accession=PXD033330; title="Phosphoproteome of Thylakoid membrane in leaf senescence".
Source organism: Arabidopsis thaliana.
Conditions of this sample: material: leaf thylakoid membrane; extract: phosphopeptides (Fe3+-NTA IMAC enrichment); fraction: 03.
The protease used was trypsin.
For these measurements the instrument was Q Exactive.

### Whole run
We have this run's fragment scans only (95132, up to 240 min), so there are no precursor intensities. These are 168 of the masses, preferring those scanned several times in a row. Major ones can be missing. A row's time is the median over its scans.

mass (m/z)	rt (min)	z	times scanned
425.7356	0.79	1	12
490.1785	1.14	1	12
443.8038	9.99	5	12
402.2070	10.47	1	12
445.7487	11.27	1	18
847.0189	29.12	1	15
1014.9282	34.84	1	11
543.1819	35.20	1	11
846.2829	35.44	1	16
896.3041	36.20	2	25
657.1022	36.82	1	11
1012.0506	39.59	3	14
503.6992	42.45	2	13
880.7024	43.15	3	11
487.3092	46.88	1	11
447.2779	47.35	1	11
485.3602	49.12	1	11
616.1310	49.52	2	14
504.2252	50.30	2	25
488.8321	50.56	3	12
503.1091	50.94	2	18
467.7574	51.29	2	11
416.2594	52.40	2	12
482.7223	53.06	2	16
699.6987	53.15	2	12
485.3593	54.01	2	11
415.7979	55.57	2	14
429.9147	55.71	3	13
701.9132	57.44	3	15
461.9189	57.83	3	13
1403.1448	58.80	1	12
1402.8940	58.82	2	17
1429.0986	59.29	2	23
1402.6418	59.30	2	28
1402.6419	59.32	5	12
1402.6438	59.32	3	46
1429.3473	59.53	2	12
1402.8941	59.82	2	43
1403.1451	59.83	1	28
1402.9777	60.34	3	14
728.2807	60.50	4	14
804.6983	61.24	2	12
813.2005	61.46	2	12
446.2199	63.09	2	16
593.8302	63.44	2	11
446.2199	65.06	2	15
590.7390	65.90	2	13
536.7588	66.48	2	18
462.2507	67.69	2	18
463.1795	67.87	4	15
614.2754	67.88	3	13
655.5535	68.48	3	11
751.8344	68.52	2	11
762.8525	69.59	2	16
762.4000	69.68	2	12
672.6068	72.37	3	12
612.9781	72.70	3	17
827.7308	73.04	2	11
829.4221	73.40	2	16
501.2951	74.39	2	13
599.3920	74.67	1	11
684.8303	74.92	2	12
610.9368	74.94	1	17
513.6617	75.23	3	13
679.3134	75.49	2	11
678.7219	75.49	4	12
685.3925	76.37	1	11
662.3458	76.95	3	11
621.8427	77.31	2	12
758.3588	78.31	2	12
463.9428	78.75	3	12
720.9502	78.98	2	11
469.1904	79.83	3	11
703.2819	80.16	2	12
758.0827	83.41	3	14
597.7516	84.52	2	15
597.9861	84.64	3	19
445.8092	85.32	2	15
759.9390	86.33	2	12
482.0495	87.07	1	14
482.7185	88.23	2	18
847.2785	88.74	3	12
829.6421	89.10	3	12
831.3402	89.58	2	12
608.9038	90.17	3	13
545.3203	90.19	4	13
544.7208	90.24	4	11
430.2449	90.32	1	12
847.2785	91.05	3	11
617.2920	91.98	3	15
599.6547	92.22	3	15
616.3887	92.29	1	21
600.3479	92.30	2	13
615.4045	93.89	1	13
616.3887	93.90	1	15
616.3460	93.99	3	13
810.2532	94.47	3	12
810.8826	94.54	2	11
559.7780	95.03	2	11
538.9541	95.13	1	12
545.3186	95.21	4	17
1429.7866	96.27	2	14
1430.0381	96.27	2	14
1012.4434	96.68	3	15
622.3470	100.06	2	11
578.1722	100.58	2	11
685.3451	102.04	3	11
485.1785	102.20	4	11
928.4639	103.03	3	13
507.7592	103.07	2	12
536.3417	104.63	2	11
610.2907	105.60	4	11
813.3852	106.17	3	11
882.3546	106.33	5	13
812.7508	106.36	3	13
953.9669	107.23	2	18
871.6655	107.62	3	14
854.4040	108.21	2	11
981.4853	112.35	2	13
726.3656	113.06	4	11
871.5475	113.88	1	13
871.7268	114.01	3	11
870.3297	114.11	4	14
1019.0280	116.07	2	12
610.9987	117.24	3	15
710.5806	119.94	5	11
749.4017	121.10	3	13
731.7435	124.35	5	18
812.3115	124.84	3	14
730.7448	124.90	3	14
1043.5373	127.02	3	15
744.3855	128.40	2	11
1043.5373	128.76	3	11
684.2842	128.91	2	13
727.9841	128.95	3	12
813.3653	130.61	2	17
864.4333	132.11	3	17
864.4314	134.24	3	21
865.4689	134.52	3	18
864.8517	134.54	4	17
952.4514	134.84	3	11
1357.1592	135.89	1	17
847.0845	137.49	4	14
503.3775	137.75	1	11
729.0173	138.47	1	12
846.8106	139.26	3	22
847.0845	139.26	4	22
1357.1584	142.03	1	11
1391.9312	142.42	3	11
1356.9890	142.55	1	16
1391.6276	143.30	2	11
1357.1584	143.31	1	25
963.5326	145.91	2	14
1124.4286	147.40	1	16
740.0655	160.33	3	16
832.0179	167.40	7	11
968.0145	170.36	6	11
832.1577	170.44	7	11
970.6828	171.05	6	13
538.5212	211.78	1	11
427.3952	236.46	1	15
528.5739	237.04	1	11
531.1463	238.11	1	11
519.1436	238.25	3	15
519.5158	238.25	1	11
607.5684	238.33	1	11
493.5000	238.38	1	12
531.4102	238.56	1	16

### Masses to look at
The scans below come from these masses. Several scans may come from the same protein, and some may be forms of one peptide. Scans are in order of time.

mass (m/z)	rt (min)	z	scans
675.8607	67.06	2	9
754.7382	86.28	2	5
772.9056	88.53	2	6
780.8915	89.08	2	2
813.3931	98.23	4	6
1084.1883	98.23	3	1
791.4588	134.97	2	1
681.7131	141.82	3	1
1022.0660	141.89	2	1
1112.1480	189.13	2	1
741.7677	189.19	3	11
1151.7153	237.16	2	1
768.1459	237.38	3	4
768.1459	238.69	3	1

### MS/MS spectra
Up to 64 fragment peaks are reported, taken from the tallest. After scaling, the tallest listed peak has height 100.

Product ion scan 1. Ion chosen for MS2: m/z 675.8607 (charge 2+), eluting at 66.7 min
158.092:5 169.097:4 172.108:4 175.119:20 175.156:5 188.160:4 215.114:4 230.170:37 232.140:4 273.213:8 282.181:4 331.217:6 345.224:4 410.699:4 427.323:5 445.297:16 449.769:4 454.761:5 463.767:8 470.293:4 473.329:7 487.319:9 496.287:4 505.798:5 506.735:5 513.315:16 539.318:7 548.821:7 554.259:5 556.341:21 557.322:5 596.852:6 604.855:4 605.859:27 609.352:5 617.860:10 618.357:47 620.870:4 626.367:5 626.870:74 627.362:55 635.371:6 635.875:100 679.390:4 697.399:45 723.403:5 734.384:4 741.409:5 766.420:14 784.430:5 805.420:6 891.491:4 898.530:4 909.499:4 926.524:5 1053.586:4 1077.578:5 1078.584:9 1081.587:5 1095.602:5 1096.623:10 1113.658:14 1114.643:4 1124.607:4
Assignments:
y(1)	175.12
y(2)	232.14
y(3)	345.22
y(5)	513.32
y(7)	697.40
b(1)	331.22
b(2)	487.32
y(1)-NH3	158.09
y(2)-NH3	215.11
y(5)-NH3	496.29
y(7)-H2O	679.39
y(8)-H3PO4	766.42
b(2)-NH3	470.29
b(3)-H3PO4	556.34
b(5)-H2O 2+	410.70
b(7)-H3PO4 2+	454.76
prec-H3PO4 2+	626.87
PAL internal	282.18
intact tag	230.17
Top hit: (tmt)-TRS(ph)PSPALGR 0.95
Source protein: Coiled-coil domain-containing protein SCD2 (SCD2, Q8RWD5)

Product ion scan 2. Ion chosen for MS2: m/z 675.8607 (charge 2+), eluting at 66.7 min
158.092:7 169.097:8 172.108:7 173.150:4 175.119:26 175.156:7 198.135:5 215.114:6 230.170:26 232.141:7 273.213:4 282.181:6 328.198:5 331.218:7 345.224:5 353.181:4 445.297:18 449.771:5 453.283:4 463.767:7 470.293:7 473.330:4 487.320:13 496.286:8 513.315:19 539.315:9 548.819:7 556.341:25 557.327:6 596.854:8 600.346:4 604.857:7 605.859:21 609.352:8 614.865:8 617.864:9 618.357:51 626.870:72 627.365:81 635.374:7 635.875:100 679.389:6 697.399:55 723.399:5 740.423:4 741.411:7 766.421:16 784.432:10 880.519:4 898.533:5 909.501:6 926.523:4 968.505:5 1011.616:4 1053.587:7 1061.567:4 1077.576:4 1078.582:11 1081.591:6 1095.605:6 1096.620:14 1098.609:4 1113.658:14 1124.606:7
The same precursor as scan 1 and at about the same time. The peaks in common include that scan's b(1), b(2), y(1), y(2), y(3), y(5) and y(7).
Assignments:
y(1)	175.12
y(2)	232.14
y(3)	345.22
y(5)	513.32
y(6)	600.35
y(7)	697.40
b(1)	331.22
b(2)	487.32
y(1)-NH3	158.09
y(2)-NH3	215.11
y(3)-NH3	328.20
y(5)-NH3	496.29
y(7)-H2O	679.39
y(8)-H3PO4	766.42
b(2)-NH3	470.29
b(3)-H3PO4	556.34
b(5)-H3PO4	740.42
prec-H3PO4 2+	626.87
PAL internal	282.18
PSPA internal	353.18
intact tag	230.17
Top hit: (tmt)-TRS(ph)PSPALGR 0.98
Source protein: Coiled-coil domain-containing protein SCD2 (SCD2, Q8RWD5)

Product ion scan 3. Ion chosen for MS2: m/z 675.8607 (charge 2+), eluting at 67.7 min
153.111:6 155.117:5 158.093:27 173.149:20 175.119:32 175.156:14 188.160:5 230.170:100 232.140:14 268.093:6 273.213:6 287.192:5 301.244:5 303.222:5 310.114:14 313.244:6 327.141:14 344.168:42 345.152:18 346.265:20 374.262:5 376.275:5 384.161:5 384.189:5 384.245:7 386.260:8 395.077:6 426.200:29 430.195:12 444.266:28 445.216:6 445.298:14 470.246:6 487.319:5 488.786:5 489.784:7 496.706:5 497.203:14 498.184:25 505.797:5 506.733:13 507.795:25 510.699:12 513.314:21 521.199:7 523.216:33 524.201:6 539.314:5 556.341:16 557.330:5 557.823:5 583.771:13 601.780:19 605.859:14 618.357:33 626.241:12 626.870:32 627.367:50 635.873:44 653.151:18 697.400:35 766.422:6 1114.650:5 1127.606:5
Same precursor as scan 1. Recurring here: that scan's b(2), y(1), y(2), y(5) and y(7).
Assignments:
y(1)	175.12
y(2)	232.14
y(5)	513.31
y(7)	697.40
b(2)	487.32
y(1)-NH3	158.09
y(8)-H3PO4	766.42
b(3)-H3PO4	556.34
a(1)	303.22
prec-H3PO4 2+	626.87
intact tag	230.17
prec-H3PO4 2+ M+1	627.37
Top hit: (tmt)-TRS(ph)PSPALGR 0.98
Source protein: Coiled-coil domain-containing protein SCD2 (SCD2, Q8RWD5)

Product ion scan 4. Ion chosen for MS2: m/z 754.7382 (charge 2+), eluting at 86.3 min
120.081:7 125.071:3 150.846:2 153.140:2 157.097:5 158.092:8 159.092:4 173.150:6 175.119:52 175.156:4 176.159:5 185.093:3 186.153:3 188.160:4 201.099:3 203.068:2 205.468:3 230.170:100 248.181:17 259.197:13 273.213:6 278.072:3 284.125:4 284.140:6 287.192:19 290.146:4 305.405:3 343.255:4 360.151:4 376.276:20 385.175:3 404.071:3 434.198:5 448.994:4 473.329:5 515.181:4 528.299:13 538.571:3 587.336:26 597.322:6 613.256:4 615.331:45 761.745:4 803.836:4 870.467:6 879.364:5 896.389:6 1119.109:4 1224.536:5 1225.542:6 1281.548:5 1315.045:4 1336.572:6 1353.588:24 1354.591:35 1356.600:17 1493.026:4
Assignments: no ion series assigned
Top hit: no peptide assigned

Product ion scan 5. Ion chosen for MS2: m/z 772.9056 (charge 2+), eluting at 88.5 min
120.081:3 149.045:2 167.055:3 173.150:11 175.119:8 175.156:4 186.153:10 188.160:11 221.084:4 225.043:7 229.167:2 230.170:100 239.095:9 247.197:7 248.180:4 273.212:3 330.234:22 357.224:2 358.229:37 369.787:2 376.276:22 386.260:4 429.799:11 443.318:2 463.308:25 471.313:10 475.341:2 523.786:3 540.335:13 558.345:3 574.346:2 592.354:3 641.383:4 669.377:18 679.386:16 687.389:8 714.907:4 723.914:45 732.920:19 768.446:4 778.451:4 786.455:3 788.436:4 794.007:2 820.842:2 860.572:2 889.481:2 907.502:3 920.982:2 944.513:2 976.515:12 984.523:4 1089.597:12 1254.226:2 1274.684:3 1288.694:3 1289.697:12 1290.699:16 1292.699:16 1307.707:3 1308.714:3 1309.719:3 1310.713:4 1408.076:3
Assignments:
y(1)	376.28
y(2)	463.31
y(3)	592.35
y(4)	679.39
y(5)	778.45
y(6)	907.50
b(1)	358.23
b(2)	471.31
y(3)-H2O	574.35
y(6)-H2O	889.48
y(7)-H3PO4	976.52
y(8)-H3PO4	1089.60
b(3)-H3PO4	540.34
b(4)-H3PO4	669.38
b(5)-H3PO4	768.45
b(7)-H3PO4	984.52
a(1)	330.23
a(2)	443.32
prec-H3PO4 2+	723.91
intact tag	230.17
Top hit: (tmt)-QLS(ph)EVSESK(tmt) 0.95
Source protein: Uncharacterized protein (AXX17_At5g17630, A0A178UIN7)

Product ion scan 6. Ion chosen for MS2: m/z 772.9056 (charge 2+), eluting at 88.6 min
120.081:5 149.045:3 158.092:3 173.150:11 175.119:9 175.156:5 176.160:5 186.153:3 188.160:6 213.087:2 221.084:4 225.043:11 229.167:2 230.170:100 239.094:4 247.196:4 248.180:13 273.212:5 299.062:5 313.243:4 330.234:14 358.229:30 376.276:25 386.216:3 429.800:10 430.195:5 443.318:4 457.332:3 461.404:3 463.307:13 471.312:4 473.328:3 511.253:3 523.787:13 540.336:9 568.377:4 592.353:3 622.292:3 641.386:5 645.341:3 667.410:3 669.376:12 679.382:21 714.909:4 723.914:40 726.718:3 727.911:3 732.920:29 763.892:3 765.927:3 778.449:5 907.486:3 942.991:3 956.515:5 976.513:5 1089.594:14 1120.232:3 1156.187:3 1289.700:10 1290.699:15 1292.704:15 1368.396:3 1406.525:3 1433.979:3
Same precursor as scan 5 and at about the same time. Recurring here: that scan's b(1), b(2), y(1), y(2), y(3), y(4), y(5) and y(6).
Assignments:
y(1)	376.28
y(2)	463.31
y(3)	592.35
y(4)	679.38
y(5)	778.45
y(6)	907.49
b(1)	358.23
b(2)	471.31
y(7)-H3PO4	976.51
y(8)-H3PO4	1089.59
b(3)-H3PO4	540.34
b(4)-H3PO4	669.38
a(1)	330.23
a(2)	443.32
prec-H3PO4 2+	723.91
prec-H2O 2+	763.89
intact tag	230.17
Top hit: (tmt)-QLS(ph)EVSESK(tmt) 0.99
Source protein: Uncharacterized protein (AXX17_At5g17630, A0A178UIN7)

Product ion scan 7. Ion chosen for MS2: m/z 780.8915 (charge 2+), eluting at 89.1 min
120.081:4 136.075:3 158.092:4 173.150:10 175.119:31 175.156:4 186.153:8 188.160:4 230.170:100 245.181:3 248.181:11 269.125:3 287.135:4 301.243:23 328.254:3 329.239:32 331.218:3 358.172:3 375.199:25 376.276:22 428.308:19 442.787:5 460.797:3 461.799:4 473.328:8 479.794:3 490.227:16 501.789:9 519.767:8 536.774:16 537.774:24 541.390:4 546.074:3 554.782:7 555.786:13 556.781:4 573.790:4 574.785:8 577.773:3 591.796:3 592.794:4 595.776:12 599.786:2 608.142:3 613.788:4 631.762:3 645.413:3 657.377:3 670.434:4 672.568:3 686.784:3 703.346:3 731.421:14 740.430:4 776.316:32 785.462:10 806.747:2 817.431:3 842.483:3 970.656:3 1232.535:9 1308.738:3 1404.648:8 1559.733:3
Assignments:
y(1)	175.12
y(3)	375.20
y(4)	490.23
y(7)	776.32
y(11)	1232.54
b(1)	329.24
b(2)	428.31
b(3)	541.39
b(4)	670.43
b(5)	785.46
b(6)	842.48
y(1)-NH3	158.09
y(2)-NH3	287.14
y(3)-NH3	358.17
a(1)	301.24
intact tag	230.17
Top hit: (tmt)-VVLEDGNDDAER 0.99
Source protein: Uncharacterized protein (AXX17_At5g17630, A0A178UIN7)

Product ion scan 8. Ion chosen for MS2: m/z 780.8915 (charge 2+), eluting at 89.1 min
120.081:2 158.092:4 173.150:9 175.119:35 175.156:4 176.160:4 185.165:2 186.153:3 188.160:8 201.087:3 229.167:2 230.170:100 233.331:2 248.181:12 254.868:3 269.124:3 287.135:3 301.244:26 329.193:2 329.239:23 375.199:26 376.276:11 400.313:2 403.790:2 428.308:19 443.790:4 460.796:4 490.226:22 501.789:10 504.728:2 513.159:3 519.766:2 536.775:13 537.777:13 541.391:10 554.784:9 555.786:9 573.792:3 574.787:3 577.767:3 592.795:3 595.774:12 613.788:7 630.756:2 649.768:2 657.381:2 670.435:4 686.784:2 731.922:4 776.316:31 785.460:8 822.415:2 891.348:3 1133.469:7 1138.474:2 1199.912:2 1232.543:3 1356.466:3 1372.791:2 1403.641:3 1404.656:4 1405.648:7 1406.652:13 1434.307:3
Same precursor as scan 7 and at about the same time. The peaks in common include that scan's b(3), b(4), b(5), y(1), y(3), y(4), y(7) and y(11).
Assignments:
y(1)	175.12
y(3)	375.20
y(4)	490.23
y(7)	776.32
y(8)	891.35
y(10)	1133.47
y(11)	1232.54
b(1)	329.24
b(2)	428.31
b(3)	541.39
b(4)	670.44
b(5)	785.46
y(1)-NH3	158.09
y(2)-NH3	287.14
a(1)	301.24
a(2)	400.31
AE internal	201.09
intact tag	230.17
Top hit: (tmt)-VVLEDGNDDAER 0.99
Source protein: Uncharacterized protein (AXX17_At5g17630, A0A178UIN7)

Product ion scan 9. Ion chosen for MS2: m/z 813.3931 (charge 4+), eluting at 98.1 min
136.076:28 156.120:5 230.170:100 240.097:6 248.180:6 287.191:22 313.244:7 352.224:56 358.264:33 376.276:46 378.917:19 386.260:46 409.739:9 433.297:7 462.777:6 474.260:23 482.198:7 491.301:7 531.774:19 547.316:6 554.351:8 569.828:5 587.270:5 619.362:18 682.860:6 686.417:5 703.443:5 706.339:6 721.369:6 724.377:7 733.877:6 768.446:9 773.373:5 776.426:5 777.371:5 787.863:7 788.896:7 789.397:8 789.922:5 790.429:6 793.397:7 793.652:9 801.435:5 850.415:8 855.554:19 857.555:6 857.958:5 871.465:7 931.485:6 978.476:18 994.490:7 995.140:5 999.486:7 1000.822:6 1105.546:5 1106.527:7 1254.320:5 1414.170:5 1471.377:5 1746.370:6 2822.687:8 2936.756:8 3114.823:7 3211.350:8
Assignments:
y(1)	376.28
y(4)	703.44
y(4) 2+	352.22
y(5) 2+	409.74
y(6) 2+	474.26
y(7) 2+	531.77
y(10) 2+	706.34
y(11) 2+	787.86
b(1)	287.19
b(2)	386.26
b(4)	554.35
b(6)	768.45
b(7) 2+	462.78
y(4)-NH3	686.42
y(5)-NH3	801.44
b(11)-H3PO4 2+	682.86
b(12)-H2O 2+	773.37
b(13)-H3PO4 2+	789.92
b(14)-H3PO4 2+	871.47
a(2)	358.26
prec-H3PO4 4+	788.90
imm. Y	136.08
intact tag	230.17
b(13)-H3PO4 2+ M+1	790.43
Top hit: (tmt)-GVPAVDRQNS(ph)ETLYYADDEDGNRK(tmt) 0.95
Source protein: RING-type domain-containing protein (AN1_LOCUS7867, A0A654EU98)
Probable second peptide in the scan: (tmt)-FQSEEQQQTEDELQDK(tmt) (3+), giving y(2) 491.30, y(3) 619.36, b(4) 721.37, b(5) 850.42, b(6) 978.48, b(7) 1106.53

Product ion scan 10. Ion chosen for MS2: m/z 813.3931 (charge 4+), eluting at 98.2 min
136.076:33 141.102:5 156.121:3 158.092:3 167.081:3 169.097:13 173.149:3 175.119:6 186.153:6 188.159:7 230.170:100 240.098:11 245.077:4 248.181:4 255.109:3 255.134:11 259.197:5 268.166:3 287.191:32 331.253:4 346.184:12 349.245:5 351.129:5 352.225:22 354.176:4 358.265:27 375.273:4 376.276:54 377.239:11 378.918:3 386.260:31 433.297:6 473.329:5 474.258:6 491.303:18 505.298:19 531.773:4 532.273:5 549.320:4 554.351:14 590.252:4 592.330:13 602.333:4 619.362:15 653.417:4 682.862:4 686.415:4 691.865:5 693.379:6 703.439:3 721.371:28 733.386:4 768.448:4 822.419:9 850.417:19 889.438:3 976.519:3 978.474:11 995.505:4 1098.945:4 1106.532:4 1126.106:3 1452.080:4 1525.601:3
Assignments:
y(1)	376.28
y(4)	703.44
y(4) 2+	352.23
y(6) 2+	474.26
y(7) 2+	531.77
b(1)	287.19
b(2)	386.26
b(4)	554.35
b(5)	653.42
b(6)	768.45
y(4)-NH3	686.42
b(11)-H3PO4 2+	682.86
b(12)-H3PO4 2+	733.39
a(1)	259.20
a(2)	358.27
VPA internal	268.17
imm. Y	136.08
intact tag	230.17
y(7) 2+ M+1	532.27
Top hit: (tmt)-GVPAVDRQNS(ph)ETLYYADDEDGNRK(tmt) 0.40; or (tmt)-GVPAVDRQNSET(ph)LYYADDEDGNRK(tmt) 0.40
Too few site-determining ions to place the modification firmly.
Source protein: RING-type domain-containing protein (AN1_LOCUS7867, A0A654EU98), if the peptide is right
Probable second peptide in the scan: (tmt)-FQSEEQQQTEDELQDK(tmt) (3+), giving y(2) 491.30, b(2) 505.30, b(3) 592.33, y(3) 619.36, b(4) 721.37, b(5) 850.42, y(6) 976.52, b(6) 978.47, b(7) 1106.53

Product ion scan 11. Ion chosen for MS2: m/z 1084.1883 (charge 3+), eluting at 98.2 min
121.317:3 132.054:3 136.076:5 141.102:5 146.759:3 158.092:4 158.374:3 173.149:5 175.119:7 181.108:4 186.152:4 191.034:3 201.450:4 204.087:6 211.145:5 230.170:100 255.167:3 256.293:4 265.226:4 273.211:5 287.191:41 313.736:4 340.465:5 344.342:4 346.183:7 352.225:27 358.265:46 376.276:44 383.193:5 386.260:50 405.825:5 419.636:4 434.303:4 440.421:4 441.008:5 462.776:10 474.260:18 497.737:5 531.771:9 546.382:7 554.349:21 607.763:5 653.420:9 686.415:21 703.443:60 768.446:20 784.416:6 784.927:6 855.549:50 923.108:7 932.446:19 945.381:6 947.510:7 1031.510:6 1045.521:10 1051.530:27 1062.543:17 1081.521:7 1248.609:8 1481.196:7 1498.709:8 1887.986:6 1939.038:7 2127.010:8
Assignments:
y(1)	376.28
y(4)	703.44
y(4) 2+	352.23
y(6)	947.51
y(6) 2+	474.26
y(7)	1062.54
y(7) 2+	531.77
y(9)	1248.61
b(1)	287.19
b(2)	386.26
b(4)	554.35
b(5)	653.42
b(6)	768.45
b(7) 2+	462.78
y(4)-NH3	686.42
y(7)-NH3	1045.52
a(2)	358.27
prec-H3PO4 3+	1051.53
PAVD internal	383.19
imm. Y	136.08
intact tag	230.17
Top hit: (tmt)-GVPAVDRQNSETLY(ph)YADDEDGNRK(tmt) 0.25; or (tmt)-GVPAVDRQNSETLYY(ph)ADDEDGNRK(tmt) 0.25; or (tmt)-GVPAVDRQNS(ph)ETLYYADDEDGNRK(tmt) 0.25; or (tmt)-GVPAVDRQNSET(ph)LYYADDEDGNRK(tmt) 0.15
Too few site-determining ions to place the modification firmly.
Source protein: RING-type domain-containing protein (AN1_LOCUS7867, A0A654EU98)

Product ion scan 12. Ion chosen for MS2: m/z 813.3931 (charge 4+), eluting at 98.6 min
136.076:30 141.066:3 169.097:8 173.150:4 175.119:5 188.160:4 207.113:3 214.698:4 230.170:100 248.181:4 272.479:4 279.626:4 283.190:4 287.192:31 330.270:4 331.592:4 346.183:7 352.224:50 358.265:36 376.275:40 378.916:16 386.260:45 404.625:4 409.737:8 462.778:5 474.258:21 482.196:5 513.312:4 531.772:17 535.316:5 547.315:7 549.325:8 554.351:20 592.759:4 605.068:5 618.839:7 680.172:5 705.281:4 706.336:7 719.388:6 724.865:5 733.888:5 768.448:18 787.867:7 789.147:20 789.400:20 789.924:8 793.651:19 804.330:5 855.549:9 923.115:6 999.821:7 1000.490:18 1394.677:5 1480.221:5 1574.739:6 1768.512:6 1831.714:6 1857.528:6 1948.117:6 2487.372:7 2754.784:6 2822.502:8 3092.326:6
Same precursor as scan 9. Recurring here: scan 9's b(7) 2+, y(1), y(4) 2+, y(5) 2+, y(6) 2+, y(7) 2+, y(10) 2+ and y(11) 2+.
Assignments:
y(1)	376.28
y(4) 2+	352.22
y(5) 2+	409.74
y(6) 2+	474.26
y(7) 2+	531.77
y(10) 2+	706.34
y(11)	1574.74
y(11) 2+	787.87
b(1)	287.19
b(2)	386.26
b(4)	554.35
b(6)	768.45
b(7) 2+	462.78
b(13)-H3PO4 2+	789.92
a(2)	358.27
PA internal	169.10
imm. Y	136.08
intact tag	230.17
Top hit: (tmt)-GVPAVDRQNS(ph)ETLYYADDEDGNRK(tmt) 0.60; or (tmt)-GVPAVDRQNSET(ph)LYYADDEDGNRK(tmt) 0.35
Too few site-determining ions to place the modification firmly.
Source protein: RING-type domain-containing protein (AN1_LOCUS7867, A0A654EU98)

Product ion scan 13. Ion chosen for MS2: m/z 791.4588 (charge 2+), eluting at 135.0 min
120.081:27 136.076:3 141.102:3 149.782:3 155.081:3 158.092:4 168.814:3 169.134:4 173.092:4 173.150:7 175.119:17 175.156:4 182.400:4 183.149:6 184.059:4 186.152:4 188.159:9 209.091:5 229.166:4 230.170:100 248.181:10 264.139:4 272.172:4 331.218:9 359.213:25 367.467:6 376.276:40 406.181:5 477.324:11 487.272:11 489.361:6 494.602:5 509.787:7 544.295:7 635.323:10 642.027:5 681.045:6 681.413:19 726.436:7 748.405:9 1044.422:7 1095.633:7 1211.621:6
Assignments:
y(1)	376.28
y(2)	477.32
y(4)	681.41
y(8)	1095.63
b(1)	359.21
b(2)	487.27
b(3)	544.30
a(1)	331.22
imm. F	120.08
intact tag	230.17
Top hit: (tmt)-EQGPLFGFTK(tmt) 0.99
Source protein: Photosystem II 22 kDa protein, chloroplastic (PSBS, Q9XF91)

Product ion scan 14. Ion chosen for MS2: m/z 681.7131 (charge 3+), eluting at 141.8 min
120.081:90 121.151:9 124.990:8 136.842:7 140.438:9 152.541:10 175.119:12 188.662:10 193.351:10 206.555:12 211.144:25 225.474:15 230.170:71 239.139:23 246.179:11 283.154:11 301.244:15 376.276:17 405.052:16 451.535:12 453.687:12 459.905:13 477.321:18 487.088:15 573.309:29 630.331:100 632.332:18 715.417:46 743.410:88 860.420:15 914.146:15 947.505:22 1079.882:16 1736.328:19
Assignments:
y(1)	376.28
y(2)	477.32
b(3)	573.31
b(4)	630.33
b(5)	743.41
b(7)	947.51
a(1)	301.24
a(5)	715.42
imm. F	120.08
intact tag	230.17
Top hit: (tmt)-VEDGIFGTSGGIGFTK(tmt) 0.90
Source protein: Photosystem II 22 kDa protein, chloroplastic (PSBS, Q9XF91)

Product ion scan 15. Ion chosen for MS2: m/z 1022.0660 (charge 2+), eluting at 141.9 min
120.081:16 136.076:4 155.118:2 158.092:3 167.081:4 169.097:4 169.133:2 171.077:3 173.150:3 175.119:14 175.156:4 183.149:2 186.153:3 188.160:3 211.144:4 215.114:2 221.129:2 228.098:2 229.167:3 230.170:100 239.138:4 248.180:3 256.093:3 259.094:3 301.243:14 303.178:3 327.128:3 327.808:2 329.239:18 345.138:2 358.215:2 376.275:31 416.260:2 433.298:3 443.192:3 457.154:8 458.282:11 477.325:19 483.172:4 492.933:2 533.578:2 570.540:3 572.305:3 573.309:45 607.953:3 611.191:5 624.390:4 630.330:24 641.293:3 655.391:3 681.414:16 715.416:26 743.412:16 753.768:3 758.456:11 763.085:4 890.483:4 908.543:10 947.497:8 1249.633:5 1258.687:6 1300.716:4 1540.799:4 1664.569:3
The same neutral mass as scan 14, at another charge and at about the same time. Recurring here: that scan's b(3), b(4), b(5), b(7), y(1) and y(2).
Assignments:
y(1)	376.28
y(2)	477.33
y(3)	624.39
y(4)	681.41
y(7)	908.54
y(11)	1300.72
b(1)	329.24
b(2)	458.28
b(3)	573.31
b(4)	630.33
b(5)	743.41
b(6)	890.48
b(7)	947.50
b(11)	1249.63
a(1)	301.24
a(5)	715.42
imm. F	120.08
intact tag	230.17
Top hit: (tmt)-VEDGIFGTSGGIGFTK(tmt) 0.99
Source protein: Photosystem II 22 kDa protein, chloroplastic (PSBS, Q9XF91)

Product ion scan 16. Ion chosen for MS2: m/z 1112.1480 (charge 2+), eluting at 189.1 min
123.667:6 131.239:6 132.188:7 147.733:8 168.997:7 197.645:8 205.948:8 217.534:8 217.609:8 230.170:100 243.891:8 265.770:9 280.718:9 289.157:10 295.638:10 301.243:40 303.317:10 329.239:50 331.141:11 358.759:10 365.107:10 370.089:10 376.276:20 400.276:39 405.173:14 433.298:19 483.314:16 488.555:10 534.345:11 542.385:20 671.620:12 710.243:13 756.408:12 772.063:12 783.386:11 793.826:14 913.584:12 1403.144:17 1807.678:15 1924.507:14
Assignments:
y(1)	376.28
y(2)	433.30
y(3)	534.35
b(1)	329.24
b(2)	400.28
b(3)-CH4SO	483.31
a(1)	301.24
intact tag	230.17
Top hit: (tmt)-VAM(ox)IGFAASLLGEALTGK(tmt) 0.90
Source protein: Photosystem II 22 kDa protein, chloroplastic (PSBS, Q9XF91)

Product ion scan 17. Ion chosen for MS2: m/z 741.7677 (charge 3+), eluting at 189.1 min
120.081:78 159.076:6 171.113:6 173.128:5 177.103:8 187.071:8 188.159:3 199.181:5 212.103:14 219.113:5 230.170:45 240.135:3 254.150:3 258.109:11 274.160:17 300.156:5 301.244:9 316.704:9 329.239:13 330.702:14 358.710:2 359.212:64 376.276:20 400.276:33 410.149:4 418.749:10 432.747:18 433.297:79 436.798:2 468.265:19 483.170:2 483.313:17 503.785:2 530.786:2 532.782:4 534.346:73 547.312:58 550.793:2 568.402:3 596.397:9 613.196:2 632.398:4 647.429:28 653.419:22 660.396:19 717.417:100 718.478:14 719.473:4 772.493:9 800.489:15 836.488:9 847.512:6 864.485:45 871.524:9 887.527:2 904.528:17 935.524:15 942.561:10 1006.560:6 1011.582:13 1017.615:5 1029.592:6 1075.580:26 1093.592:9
The same neutral mass as scan 16, in a different charge state and at about the same time. Recurring here: scan 16's b(1), b(2), y(1), y(2) and y(3).
Assignments:
y(1)	376.28
y(2)	433.30
y(3)	534.35
y(4)	647.43
y(6)	847.51
y(7)	904.53
y(8)	1017.62
b(1)	329.24
b(2)	400.28
b(3)	547.31
b(4)	660.40
b(5)	717.42
b(6)	864.49
b(7)	935.52
b(8)	1006.56
b(9)	1093.59
b(3)-CH4SO	483.31
b(4)-CH4SO	596.40
b(5)-CH4SO	653.42
b(6)-CH4SO	800.49
b(7)-CH4SO	871.52
b(8)-CH4SO	942.56
b(9)-CH4SO	1029.59
b(9)-H2O	1075.58
a(1)	301.24
a(4)	632.40
a(6)	836.49
AS internal	159.08
IG internal	171.11
GE internal	187.07
FA internal	219.11
GEA internal	258.11
LGE internal	300.16
imm. F	120.08
intact tag	230.17
Top hit: (tmt)-VAM(ox)IGFAASLLGEALTGK(tmt) 0.99
Source protein: Photosystem II 22 kDa protein, chloroplastic (PSBS, Q9XF91)

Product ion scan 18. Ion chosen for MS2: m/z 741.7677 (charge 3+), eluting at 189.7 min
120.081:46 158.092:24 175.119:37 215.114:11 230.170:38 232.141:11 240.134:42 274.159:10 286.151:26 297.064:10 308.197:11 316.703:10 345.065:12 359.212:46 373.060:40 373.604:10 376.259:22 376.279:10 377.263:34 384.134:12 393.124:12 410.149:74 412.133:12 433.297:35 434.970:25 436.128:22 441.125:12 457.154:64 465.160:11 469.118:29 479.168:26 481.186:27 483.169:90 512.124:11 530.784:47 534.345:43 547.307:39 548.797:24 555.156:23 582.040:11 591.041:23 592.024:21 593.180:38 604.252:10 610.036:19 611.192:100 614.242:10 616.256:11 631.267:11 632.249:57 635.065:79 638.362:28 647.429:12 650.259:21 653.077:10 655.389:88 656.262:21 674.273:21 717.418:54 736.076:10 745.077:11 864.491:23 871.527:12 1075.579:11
The same precursor as scan 17. The peaks in common include that scan's b(3), b(5), b(6), y(1), y(2), y(3) and y(4).
Assignments:
y(1)	376.28
y(2)	433.30
y(3)	534.35
y(4)	647.43
b(3)	547.31
b(5)	717.42
b(6)	864.49
b(7)-CH4SO	871.53
b(9)-H2O	1075.58
imm. F	120.08
intact tag	230.17
Top hit: (tmt)-VAM(ox)IGFAASLLGEALTGK(tmt) 0.90
Source protein: Photosystem II 22 kDa protein, chloroplastic (PSBS, Q9XF91)

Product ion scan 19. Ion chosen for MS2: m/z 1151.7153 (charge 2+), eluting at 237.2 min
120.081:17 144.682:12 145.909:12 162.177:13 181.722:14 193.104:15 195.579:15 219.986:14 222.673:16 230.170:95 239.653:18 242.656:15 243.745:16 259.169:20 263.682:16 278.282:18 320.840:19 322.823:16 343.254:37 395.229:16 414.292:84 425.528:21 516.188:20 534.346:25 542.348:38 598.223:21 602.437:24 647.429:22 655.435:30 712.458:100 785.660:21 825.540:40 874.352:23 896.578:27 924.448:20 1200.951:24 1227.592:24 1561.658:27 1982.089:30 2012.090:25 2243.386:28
Assignments:
y(3)	534.35
y(4)	647.43
b(1)	343.25
b(2)	414.29
b(3)	542.35
b(4)	655.44
b(5)	712.46
b(6)	825.54
b(7)	896.58
imm. F	120.08
intact tag	230.17
Top hit: (tmt)-LAQLGIAFSLIGEIITGK(tmt) 0.99
Source protein: Photosystem II 22 kDa protein, chloroplastic (PSBS, Q9XF91)

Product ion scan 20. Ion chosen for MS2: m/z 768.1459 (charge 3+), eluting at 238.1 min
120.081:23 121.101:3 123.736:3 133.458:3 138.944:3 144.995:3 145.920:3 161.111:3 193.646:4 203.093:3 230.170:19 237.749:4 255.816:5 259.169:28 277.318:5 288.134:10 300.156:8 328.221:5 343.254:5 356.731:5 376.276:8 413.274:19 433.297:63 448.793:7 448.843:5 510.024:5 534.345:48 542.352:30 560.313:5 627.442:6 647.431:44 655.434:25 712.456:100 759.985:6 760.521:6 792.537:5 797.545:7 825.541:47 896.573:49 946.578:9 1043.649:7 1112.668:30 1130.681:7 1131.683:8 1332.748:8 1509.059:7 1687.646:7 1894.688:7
Same neutral mass as scan 19, in a different charge state. Recurring here: scan 19's b(1), b(3), b(4), b(5), b(6), b(7), y(3) and y(4).
Assignments:
y(1)	376.28
y(2)	433.30
y(3)	534.35
y(4)	647.43
y(5)	760.52
y(7)	946.58
b(1)	343.25
b(3)	542.35
b(4)	655.43
b(5)	712.46
b(6)	825.54
b(7)	896.57
b(8)	1043.65
b(9)	1130.68
b(9)-H2O	1112.67
a(4)	627.44
a(6)	797.55
IGE internal	300.16
IIT internal	328.22
imm. F	120.08
intact tag	230.17
b(9) M+1	1131.68
Top hit: (tmt)-LAQLGIAFSLIGEIITGK(tmt) 0.99
Source protein: Photosystem II 22 kDa protein, chloroplastic (PSBS, Q9XF91)

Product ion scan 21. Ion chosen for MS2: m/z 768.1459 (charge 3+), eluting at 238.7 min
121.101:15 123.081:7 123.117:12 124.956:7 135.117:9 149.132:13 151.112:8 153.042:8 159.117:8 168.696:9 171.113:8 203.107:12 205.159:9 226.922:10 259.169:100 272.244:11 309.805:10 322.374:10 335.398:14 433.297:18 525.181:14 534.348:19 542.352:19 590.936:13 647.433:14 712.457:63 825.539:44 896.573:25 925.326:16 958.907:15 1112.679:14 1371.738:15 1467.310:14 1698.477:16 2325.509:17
The same precursor as scan 20. The peaks in common include scan 20's b(3), b(5), b(6), b(7), y(2), y(3) and y(4).
Assignments:
y(2)	433.30
y(3)	534.35
y(4)	647.43
b(3)	542.35
b(5)	712.46
b(6)	825.54
b(7)	896.57
b(9)-H2O	1112.68
Top hit: (tmt)-LAQLGIAFSLIGEIITGK(tmt) 0.90
Source protein: Photosystem II 22 kDa protein, chloroplastic (PSBS, Q9XF91)

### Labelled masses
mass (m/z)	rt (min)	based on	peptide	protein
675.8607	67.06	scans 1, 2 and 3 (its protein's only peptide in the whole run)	(tmt)-TRS(ph)PSPALGR	SCD2 (rests on one peptide)
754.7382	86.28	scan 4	unknown	-
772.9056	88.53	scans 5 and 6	(tmt)-QLS(ph)EVSESK(tmt)	Uncharacterized protein (A0A178UIN7)
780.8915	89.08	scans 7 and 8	(tmt)-VVLEDGNDDAER	Uncharacterized protein (A0A178UIN7)
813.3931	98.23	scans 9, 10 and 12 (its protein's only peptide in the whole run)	(tmt)-GVPAVDRQNS(ph)ETLYYADDEDGNRK(tmt)	RING-type domain-containing protein (A0A654EU98) (rests on one peptide)
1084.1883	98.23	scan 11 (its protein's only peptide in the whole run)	(tmt)-GVPAVDRQNSETLY(ph)YADDEDGNRK(tmt) (site uncertain)	RING-type domain-containing protein (A0A654EU98) (rests on one peptide)
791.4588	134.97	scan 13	(tmt)-EQGPLFGFTK(tmt)	PSBS
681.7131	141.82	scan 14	(tmt)-VEDGIFGTSGGIGFTK(tmt)	PSBS
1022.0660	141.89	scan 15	(tmt)-VEDGIFGTSGGIGFTK(tmt)	PSBS
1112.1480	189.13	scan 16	(tmt)-VAM(ox)IGFAASLLGEALTGK(tmt)	PSBS
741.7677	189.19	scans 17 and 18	(tmt)-VAM(ox)IGFAASLLGEALTGK(tmt)	PSBS
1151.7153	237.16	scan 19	(tmt)-LAQLGIAFSLIGEIITGK(tmt)	PSBS
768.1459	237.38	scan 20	(tmt)-LAQLGIAFSLIGEIITGK(tmt)	PSBS
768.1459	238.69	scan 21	(tmt)-LAQLGIAFSLIGEIITGK(tmt)	PSBS

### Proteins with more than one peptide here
- Scans 5, 6, 7 and 8: 2 peptides of Uncharacterized protein (AXX17_At5g17630, A0A178UIN7). These scans cover residues 127-138 and 533-541 of its 1350 residues.
- Scans 13, 14, 15, 16, 17, 18, 19, 20 and 21: 4 peptides of Photosystem II 22 kDa protein, chloroplastic (PSBS, Q9XF91). These scans cover residues 72-87, 96-113, 182-191 and 200-217 of its 265 residues.